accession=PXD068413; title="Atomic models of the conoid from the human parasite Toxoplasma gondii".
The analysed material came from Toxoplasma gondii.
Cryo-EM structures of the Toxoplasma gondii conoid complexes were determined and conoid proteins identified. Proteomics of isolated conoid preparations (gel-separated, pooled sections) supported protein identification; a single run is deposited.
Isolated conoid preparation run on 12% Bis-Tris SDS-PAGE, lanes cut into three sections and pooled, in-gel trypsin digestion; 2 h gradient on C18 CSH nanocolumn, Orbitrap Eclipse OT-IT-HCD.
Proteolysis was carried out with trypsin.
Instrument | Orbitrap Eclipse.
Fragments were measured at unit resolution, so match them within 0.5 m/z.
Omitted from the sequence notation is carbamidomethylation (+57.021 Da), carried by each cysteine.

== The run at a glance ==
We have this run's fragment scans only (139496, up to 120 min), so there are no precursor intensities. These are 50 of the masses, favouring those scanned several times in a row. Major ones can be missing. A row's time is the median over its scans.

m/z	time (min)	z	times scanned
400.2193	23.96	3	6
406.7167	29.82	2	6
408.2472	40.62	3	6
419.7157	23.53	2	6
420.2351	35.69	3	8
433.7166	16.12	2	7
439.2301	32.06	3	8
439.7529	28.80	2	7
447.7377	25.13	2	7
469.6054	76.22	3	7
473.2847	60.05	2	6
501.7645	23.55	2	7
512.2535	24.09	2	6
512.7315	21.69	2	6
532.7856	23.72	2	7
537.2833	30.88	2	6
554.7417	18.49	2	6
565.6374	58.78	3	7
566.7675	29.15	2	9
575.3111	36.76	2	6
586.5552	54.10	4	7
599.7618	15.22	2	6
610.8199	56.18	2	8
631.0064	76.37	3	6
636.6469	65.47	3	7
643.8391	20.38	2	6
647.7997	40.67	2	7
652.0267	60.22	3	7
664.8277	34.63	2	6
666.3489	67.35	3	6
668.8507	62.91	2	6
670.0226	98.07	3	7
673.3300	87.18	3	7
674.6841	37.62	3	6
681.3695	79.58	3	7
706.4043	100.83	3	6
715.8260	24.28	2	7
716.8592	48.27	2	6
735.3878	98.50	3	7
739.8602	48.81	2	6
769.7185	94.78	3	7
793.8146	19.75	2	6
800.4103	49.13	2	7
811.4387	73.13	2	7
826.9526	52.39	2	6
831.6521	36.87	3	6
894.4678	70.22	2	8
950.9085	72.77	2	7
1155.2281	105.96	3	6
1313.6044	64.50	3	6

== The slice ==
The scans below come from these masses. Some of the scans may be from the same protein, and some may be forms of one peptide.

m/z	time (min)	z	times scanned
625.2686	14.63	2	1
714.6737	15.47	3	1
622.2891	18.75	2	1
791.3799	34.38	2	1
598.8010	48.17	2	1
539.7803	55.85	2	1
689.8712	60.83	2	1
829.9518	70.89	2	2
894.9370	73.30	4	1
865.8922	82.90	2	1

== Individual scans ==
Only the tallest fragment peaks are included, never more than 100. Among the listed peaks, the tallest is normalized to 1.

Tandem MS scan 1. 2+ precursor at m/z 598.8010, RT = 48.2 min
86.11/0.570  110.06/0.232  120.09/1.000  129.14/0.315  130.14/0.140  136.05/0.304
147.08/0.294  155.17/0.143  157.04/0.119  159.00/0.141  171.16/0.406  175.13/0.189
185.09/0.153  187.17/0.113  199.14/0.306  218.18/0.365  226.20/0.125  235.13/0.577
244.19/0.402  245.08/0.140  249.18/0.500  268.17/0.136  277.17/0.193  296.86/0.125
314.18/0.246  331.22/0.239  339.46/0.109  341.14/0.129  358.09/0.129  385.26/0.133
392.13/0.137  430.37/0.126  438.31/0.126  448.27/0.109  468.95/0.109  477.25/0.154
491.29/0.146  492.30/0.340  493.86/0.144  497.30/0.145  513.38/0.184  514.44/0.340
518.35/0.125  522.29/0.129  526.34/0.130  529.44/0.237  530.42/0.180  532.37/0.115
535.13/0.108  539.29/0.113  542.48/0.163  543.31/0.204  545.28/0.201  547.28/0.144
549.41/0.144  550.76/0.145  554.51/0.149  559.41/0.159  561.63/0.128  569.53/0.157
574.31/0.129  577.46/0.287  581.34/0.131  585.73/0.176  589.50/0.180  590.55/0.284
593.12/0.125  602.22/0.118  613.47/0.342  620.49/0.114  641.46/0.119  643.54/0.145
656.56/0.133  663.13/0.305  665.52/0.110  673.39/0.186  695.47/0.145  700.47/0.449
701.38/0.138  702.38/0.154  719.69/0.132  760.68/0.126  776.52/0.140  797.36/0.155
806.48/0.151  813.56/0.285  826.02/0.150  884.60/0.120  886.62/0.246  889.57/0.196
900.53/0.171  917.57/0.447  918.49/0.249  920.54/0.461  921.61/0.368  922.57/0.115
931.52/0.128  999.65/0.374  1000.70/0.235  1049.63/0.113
Rank 1: FENNDFVIAK (confidence 0.98)
Annotated peaks: {"immonium L/I": 86.11, "y1-H2O": 129.14, "y1": 147.08, "y2": 218.18, "a2": 249.18, "b2": 277.17, "y3": 331.22, "y4": 430.37, "a4": 477.25, "y5": 577.46, "b5-H2O": 602.22, "y7": 806.48, "y8": 920.54, "y9": 1049.63}

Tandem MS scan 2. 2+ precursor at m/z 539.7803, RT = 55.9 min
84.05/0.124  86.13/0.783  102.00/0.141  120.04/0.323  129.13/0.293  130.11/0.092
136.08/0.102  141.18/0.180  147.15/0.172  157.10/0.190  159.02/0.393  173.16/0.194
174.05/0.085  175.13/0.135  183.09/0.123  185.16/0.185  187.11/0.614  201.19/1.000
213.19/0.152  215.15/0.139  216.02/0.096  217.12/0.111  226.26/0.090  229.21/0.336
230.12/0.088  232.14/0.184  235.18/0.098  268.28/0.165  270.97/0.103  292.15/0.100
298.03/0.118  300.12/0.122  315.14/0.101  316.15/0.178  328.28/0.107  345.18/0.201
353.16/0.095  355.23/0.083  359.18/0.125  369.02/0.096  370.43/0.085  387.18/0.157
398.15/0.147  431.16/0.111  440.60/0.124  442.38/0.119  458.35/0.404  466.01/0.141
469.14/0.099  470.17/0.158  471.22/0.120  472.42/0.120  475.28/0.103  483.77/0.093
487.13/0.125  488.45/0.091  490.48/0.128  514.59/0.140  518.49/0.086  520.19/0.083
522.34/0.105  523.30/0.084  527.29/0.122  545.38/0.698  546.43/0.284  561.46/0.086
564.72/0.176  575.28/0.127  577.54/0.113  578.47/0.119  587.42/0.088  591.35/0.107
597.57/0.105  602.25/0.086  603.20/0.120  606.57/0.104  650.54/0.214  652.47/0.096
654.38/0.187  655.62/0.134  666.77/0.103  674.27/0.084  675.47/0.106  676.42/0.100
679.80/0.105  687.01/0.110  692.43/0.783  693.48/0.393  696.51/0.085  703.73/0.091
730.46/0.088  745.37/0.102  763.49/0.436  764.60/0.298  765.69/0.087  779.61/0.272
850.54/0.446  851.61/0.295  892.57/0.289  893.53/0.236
Rank 1: GEEAFSIIGR (confidence 0.99)
Annotated peaks: {"immonium L/I": 86.13, "immonium F": 120.04, "y1-H2O": 157.10, "a2": 159.02, "y1": 175.13, "b2": 187.11, "y2-NH3": 215.15, "y2": 232.14, "b3": 316.15, "y3-NH3": 328.28, "y3": 345.18, "a4": 359.18, "b4": 387.18, "y4": 458.35, "y5": 545.38, "y5 isotope": 546.43, "y6": 692.43, "y6 isotope": 693.48, "y7": 763.49, "y8": 892.57}

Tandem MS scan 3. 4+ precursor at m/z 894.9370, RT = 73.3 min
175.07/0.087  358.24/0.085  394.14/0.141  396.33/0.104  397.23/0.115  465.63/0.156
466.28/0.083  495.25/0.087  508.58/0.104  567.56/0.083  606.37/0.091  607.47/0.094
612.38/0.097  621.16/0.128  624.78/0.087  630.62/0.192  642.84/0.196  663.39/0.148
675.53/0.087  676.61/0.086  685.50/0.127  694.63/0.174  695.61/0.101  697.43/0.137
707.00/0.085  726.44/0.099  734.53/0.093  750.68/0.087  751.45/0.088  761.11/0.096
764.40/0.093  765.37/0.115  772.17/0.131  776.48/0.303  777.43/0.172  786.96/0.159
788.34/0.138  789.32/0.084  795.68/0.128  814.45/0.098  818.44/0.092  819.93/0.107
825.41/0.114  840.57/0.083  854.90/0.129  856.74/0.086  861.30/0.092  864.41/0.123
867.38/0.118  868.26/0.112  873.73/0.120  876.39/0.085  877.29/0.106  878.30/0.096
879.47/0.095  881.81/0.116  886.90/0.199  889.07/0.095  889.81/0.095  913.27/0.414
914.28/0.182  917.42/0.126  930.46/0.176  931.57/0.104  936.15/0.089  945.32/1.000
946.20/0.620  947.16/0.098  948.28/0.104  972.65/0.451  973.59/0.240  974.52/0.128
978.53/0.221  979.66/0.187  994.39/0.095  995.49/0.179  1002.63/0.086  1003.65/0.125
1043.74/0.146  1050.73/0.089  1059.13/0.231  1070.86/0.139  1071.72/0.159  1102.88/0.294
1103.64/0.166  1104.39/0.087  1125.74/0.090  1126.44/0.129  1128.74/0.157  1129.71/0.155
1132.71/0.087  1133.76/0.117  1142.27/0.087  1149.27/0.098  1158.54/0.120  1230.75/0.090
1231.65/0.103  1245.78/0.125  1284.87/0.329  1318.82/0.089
Rank 1: SDPPYHPALPGLQSEVPM[Oxidation]TDYHGVPTYHVSLR (confidence 0.90)
Annotated peaks: {"y1 or a2": 175.07, "b4": 397.23, "b6": 697.43, "b7-H2O": 776.48, "b7-H2O isotope": 777.43, "b15++": 795.68, "y16++": 945.32, "y8": 972.65, "y8 isotope": 973.59, "b9": 978.53, "y18++": 1059.13, "y9": 1071.72, "y19++": 1102.88, "y10": 1128.74, "b11": 1132.71, "b12": 1245.78}

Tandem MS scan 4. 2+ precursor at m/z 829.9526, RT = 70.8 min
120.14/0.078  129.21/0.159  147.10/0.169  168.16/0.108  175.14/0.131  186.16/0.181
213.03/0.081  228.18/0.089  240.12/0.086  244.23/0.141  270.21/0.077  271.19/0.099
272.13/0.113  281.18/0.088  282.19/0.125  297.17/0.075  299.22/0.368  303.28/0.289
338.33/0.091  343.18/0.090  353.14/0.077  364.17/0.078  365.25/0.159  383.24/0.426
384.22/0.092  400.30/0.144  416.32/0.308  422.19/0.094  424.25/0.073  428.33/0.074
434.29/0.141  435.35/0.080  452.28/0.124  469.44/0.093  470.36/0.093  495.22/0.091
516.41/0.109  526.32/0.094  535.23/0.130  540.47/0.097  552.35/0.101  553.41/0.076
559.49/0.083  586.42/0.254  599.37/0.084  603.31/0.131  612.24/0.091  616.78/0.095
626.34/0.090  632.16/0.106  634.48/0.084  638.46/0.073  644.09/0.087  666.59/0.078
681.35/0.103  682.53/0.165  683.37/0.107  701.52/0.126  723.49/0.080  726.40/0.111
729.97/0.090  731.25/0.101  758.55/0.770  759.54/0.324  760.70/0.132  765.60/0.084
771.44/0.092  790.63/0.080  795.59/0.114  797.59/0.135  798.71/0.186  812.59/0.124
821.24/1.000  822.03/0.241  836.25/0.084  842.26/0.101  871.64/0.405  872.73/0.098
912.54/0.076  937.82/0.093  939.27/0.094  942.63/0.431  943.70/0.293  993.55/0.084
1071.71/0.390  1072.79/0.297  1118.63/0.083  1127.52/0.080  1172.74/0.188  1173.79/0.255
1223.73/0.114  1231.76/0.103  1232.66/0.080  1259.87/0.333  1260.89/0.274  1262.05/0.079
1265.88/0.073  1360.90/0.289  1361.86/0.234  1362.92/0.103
Rank 1: QGLTSTEAIGDAVIGVK (confidence 0.99)
Annotated peaks: {"y1-H2O": 129.21, "y1": 147.10, "b2-H2O": 168.16, "b2": 186.16, "a3": 271.19, "b3-H2O": 281.18, "b3-NH3": 282.19, "b3": 299.22, "y3": 303.28, "b4-NH3": 383.24, "b4-NH3 isotope": 384.22, "b4": 400.30, "y4": 416.32, "b5-NH3": 470.36, "y6": 586.42, "y7": 701.52, "y8": 758.55, "y8 isotope": 759.54, "b8-NH3": 771.44, "precursor-H2O++": 821.24, "y9": 871.64, "y9 isotope": 872.73, "y10": 942.63, "y10 isotope": 943.70, "y11": 1071.71, "y11 isotope": 1072.79, "b12-NH3": 1127.52, "y12": 1172.74, "y13": 1259.87, "y13 isotope": 1260.89, "y14": 1360.90, "y14 isotope": 1361.86}

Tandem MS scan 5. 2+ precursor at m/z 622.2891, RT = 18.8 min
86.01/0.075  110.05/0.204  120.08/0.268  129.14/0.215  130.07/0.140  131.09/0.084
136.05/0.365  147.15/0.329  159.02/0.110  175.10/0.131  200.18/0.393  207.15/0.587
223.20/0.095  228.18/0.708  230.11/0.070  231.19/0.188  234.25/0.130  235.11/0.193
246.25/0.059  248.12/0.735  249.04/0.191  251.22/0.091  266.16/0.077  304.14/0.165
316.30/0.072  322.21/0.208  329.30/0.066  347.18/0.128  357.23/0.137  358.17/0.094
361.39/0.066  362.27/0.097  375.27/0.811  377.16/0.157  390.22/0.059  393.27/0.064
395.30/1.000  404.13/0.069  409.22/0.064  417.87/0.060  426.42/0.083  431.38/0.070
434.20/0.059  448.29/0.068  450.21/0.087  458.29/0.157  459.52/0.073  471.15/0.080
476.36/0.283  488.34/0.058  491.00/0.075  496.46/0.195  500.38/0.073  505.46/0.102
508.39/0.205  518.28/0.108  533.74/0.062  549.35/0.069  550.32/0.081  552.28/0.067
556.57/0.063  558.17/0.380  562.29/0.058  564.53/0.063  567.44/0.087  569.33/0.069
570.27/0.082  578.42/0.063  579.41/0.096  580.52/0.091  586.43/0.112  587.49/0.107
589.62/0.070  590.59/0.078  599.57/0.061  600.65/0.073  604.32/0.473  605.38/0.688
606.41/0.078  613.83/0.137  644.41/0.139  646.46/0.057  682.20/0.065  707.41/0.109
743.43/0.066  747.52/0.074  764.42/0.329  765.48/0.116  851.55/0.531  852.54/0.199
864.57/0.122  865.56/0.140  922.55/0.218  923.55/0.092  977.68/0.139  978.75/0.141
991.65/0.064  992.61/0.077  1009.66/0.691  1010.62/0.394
Rank 1: AYSASGQEQFR (confidence 0.99)
Annotated peaks: {"immonium F": 120.08, "immonium Y": 136.05, "y1": 175.10, "a2": 207.15, "b2": 235.11, "b3-H2O or y2-H2O": 304.14, "b3 or y2": 322.21, "b4-H2O": 375.27, "b4": 393.27, "y7++": 426.42, "y3": 450.21, "y9++": 505.46, "y4-NH3": 562.29, "y4": 579.41, "y5": 707.41, "y6-NH3": 747.52, "y6": 764.42, "y6 isotope": 765.48, "y7": 851.55, "y7 isotope": 852.54, "y8 or b9": 922.55, "y9-H2O": 991.65, "y9-NH3": 992.61, "y9": 1009.66, "y9 isotope": 1010.62}

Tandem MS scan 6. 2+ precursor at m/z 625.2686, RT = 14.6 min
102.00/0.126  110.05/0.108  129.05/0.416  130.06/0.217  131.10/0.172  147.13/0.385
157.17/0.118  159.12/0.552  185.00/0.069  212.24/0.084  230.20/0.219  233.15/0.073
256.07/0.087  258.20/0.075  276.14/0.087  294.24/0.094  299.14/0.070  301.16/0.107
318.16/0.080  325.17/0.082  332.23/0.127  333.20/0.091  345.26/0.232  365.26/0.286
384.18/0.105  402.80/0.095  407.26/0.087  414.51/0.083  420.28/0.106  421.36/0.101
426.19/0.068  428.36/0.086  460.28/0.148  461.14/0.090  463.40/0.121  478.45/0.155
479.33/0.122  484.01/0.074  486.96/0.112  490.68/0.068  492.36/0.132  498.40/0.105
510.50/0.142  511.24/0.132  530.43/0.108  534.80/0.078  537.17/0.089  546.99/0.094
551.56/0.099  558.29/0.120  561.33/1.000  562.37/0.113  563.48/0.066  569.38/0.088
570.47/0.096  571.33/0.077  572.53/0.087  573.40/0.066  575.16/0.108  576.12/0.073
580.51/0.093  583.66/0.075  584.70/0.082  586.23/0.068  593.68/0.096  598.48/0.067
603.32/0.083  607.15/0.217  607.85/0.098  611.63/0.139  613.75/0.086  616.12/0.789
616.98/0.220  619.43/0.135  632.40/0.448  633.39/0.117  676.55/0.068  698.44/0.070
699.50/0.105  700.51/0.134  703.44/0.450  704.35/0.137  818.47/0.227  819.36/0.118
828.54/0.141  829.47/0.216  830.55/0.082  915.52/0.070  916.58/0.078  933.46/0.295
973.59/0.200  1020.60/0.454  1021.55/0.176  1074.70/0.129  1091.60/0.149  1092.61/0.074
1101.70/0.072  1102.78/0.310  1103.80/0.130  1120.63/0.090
Rank 1: TGASDDAGDDGIR (confidence 0.99)
Annotated peaks: {"y1-H2O": 157.17, "b2": 159.12, "b3-H2O": 212.24, "b3": 230.20, "b4-H2O": 299.14, "y3": 345.26, "y4": 460.28, "y5-NH3": 558.29, "precursor-H2O++": 616.12, "y6": 632.40, "y6 isotope": 633.39, "y7": 703.44, "y7 isotope": 704.35, "y8": 818.47, "y8 isotope": 819.36, "y9-H2O": 915.52, "y9-NH3": 916.58, "y9": 933.46, "y10": 1020.60, "y10 isotope": 1021.55, "y11": 1091.60, "y11 isotope": 1092.61}

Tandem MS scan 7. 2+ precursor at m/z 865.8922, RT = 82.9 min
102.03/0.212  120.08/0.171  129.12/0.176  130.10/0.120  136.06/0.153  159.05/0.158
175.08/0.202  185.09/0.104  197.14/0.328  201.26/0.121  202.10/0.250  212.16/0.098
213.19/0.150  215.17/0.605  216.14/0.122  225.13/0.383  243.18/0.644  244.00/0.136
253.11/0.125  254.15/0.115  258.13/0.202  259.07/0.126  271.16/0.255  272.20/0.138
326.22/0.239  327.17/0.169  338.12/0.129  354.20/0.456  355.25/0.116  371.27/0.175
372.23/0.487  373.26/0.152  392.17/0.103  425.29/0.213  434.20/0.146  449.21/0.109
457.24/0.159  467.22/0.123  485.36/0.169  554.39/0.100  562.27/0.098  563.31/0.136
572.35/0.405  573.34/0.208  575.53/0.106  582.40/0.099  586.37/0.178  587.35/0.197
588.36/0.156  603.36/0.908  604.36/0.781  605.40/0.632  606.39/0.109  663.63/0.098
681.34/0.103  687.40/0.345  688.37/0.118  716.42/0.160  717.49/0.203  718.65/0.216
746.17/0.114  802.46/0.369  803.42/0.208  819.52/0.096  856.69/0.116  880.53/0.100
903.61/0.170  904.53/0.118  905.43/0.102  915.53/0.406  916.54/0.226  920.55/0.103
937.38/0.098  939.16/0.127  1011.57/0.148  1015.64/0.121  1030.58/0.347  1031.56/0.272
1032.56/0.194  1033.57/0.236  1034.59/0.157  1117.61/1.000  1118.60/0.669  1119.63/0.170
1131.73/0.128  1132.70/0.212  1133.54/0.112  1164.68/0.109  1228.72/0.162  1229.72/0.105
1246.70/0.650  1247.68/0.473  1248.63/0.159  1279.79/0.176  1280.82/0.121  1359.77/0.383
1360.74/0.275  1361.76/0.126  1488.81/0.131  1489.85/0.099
Rank 1: ELELESDLDDFSYR (confidence 0.99)
Annotated peaks: {"immonium F": 120.08, "immonium Y": 136.06, "y1": 175.08, "a2": 215.17, "b2": 243.18, "b3-H2O": 354.20, "b3-H2O isotope": 355.25, "b3": 372.23, "b3 isotope": 373.26, "y3": 425.29, "b4": 485.36, "y4-H2O": 554.39, "y4": 572.35, "a5": 586.37, "y5": 687.40, "y5 isotope": 688.37, "y6": 802.46, "y6 isotope": 803.42, "y7": 915.53, "y7 isotope": 916.54, "y8": 1030.58, "y8 isotope": 1031.56, "y9": 1117.61, "y9 isotope": 1118.60, "y10": 1246.70, "y10 isotope": 1247.68, "y11": 1359.77, "y11 isotope": 1360.74, "y12": 1488.81, "y12 isotope": 1489.85}

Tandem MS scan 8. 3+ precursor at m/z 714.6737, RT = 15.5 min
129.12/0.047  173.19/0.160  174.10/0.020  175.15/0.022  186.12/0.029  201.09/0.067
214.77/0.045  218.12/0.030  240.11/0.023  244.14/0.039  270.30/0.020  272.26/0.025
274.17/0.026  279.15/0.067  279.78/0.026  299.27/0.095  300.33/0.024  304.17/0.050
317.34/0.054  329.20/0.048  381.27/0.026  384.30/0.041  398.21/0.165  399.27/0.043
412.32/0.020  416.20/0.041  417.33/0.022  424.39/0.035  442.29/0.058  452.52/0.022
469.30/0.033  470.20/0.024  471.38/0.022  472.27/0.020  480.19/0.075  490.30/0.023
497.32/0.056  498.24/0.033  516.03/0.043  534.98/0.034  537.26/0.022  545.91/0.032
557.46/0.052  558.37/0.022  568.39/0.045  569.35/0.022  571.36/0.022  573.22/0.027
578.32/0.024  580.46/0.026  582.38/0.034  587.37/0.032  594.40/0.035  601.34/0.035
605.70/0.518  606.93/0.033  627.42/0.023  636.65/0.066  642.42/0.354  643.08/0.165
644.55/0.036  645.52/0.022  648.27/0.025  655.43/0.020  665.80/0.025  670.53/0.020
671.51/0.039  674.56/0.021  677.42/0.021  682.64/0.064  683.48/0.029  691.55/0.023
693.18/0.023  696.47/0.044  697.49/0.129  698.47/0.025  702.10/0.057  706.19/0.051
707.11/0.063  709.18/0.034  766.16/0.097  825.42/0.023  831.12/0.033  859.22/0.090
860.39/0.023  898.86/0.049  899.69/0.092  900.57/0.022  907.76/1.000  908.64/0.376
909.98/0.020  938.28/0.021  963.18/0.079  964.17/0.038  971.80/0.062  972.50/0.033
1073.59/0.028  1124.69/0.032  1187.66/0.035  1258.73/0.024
Rank 1: SLQPGEKNEEASEADERPR (confidence 0.99)
Annotated peaks: {"a2": 173.19, "y1": 175.15, "b2": 201.09, "y2": 272.26, "b3": 329.20, "a4": 398.21, "y16+++": 605.70, "y13++": 766.16, "y15++": 859.22, "y16++": 907.76}

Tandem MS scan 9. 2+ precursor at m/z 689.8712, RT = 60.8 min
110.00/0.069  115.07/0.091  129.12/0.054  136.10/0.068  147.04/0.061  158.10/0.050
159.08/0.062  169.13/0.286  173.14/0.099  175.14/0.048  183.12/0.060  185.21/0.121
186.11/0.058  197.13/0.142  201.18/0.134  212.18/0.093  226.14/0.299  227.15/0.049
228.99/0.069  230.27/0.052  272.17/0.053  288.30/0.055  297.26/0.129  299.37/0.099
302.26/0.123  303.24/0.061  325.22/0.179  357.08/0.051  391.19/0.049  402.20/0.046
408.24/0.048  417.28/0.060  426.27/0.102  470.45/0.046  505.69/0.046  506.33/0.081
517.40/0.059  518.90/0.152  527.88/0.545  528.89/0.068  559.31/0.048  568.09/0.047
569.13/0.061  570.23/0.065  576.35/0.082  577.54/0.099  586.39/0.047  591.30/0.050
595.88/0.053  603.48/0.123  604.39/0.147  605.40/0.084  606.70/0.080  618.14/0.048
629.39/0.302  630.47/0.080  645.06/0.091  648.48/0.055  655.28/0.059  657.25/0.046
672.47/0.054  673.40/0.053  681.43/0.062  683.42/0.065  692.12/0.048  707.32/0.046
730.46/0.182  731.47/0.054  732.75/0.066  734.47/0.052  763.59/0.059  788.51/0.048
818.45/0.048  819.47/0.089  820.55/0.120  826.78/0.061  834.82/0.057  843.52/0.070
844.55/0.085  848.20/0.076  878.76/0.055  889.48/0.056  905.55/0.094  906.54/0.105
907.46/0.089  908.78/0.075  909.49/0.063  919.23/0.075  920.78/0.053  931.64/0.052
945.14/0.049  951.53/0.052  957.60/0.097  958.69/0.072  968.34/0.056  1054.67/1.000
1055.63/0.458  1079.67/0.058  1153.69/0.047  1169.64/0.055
Rank 1: GAPVPNLTPDELR (confidence 0.99)
Annotated peaks: {"b2": 129.12, "y1": 175.14, "b3": 226.14, "y2": 288.30, "a4": 297.26, "b4": 325.22, "y3": 417.28, "y9-H2O++": 518.90, "y9++": 527.88, "y10++": 577.54, "y5": 629.39, "y5 isotope": 630.47, "y6": 730.46, "y6 isotope": 731.47, "y7": 843.52, "y8": 957.60, "y8 isotope": 958.69, "y9": 1054.67, "y9 isotope": 1055.63, "y10": 1153.69}

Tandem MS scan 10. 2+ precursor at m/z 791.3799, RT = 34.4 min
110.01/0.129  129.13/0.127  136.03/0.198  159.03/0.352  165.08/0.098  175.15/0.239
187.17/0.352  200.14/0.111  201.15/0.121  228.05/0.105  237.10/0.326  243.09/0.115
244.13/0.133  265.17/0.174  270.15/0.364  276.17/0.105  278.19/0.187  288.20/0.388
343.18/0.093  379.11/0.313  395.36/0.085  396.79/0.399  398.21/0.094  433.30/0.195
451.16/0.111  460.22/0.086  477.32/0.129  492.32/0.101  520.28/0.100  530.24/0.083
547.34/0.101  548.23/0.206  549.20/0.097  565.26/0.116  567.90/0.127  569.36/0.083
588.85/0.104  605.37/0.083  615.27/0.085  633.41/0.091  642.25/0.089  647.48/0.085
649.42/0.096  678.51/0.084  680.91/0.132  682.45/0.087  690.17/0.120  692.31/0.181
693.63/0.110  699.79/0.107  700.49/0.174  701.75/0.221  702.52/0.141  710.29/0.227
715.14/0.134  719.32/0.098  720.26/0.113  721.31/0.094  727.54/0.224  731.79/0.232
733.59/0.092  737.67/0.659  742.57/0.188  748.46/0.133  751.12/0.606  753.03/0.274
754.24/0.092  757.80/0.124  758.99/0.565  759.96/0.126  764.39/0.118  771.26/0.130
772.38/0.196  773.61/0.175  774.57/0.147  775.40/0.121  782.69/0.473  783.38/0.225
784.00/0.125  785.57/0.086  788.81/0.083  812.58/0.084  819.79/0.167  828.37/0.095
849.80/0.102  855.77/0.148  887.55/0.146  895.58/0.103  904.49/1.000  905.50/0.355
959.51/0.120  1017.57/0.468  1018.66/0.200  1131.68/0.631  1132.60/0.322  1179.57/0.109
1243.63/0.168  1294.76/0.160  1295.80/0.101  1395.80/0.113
Rank 1: SVTYNIDPSQNSTR (confidence 0.99)
Annotated peaks: {"immonium Y": 136.03, "a2": 159.03, "y1": 175.15, "b2": 187.17, "b3-H2O": 270.15, "y2": 276.17, "b3": 288.20, "y7++": 395.36, "b4-H2O": 433.30, "b4": 451.16, "y4-NH3": 460.22, "y4": 477.32, "b5-H2O": 547.34, "b5-NH3": 548.23, "b5-NH3 isotope": 549.20, "b5": 565.26, "y5": 605.37, "b6": 678.51, "y6": 692.31, "y7-NH3": 772.38, "precursor-H2O++": 782.69, "y8": 904.49, "y8 isotope": 905.50, "b9-H2O": 959.51, "y9": 1017.57, "y9 isotope": 1018.66, "y10": 1131.68, "y10 isotope": 1132.60, "y11": 1294.76, "y11 isotope": 1295.80, "y12": 1395.80}

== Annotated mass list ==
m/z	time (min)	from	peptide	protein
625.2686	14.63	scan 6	TGASDDAGDDGIR	Transmembrane protein (S8EZY3)
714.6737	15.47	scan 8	SLQPGEKNEEASEADERPR	Transmembrane protein (S8EZY3)
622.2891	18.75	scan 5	AYSASGQEQFR	Zinc finger (CCCH type) motif-containing protein (S8GBL0)
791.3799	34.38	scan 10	SVTYNIDPSQNSTR	Serine-rich adhesin platelets domain-containing (S8EYB9)
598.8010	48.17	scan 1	FENNDFVIAK	Zinc finger (CCCH type) motif-containing protein (S8GBL0)
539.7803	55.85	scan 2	GEEAFSIIGR	Serine-rich adhesin platelets domain-containing (S8EYB9)
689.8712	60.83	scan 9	GAPVPNLTPDELR	Serine-rich adhesin platelets domain-containing (S8EYB9)
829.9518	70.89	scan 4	QGLTSTEAIGDAVIGVK	Transmembrane protein (S8EZY3)
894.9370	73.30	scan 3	SDPPYHPALPGLQSEVPM[Oxidation]TDYHGVPTYHVSLR	Serine-rich adhesin platelets domain-containing (S8EYB9)
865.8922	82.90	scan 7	ELELESDLDDFSYR	Serine-rich adhesin platelets domain-containing (S8EYB9)

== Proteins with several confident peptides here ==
- Scans 1 and 5: 2 peptides of Zinc finger (CCCH type) motif-containing protein (TGME49_256820, S8GBL0). These scans cover residues 694-703 and 801-811 of its 899 residues.
- Scans 2, 3, 7, 9 and 10: 5 peptides of Serine-rich adhesin platelets domain-containing (TGME49_310970, S8EYB9). These scans cover residues 3010-3036, 3080-3089, 3135-3148 and 3264-3295 of its 3415 residues.
- Scans 4, 6 and 8: 3 peptides of Transmembrane protein (TGME49_235130, S8EZY3). These scans cover residues 121-137, 376-388 and 449-467 of its 487 residues.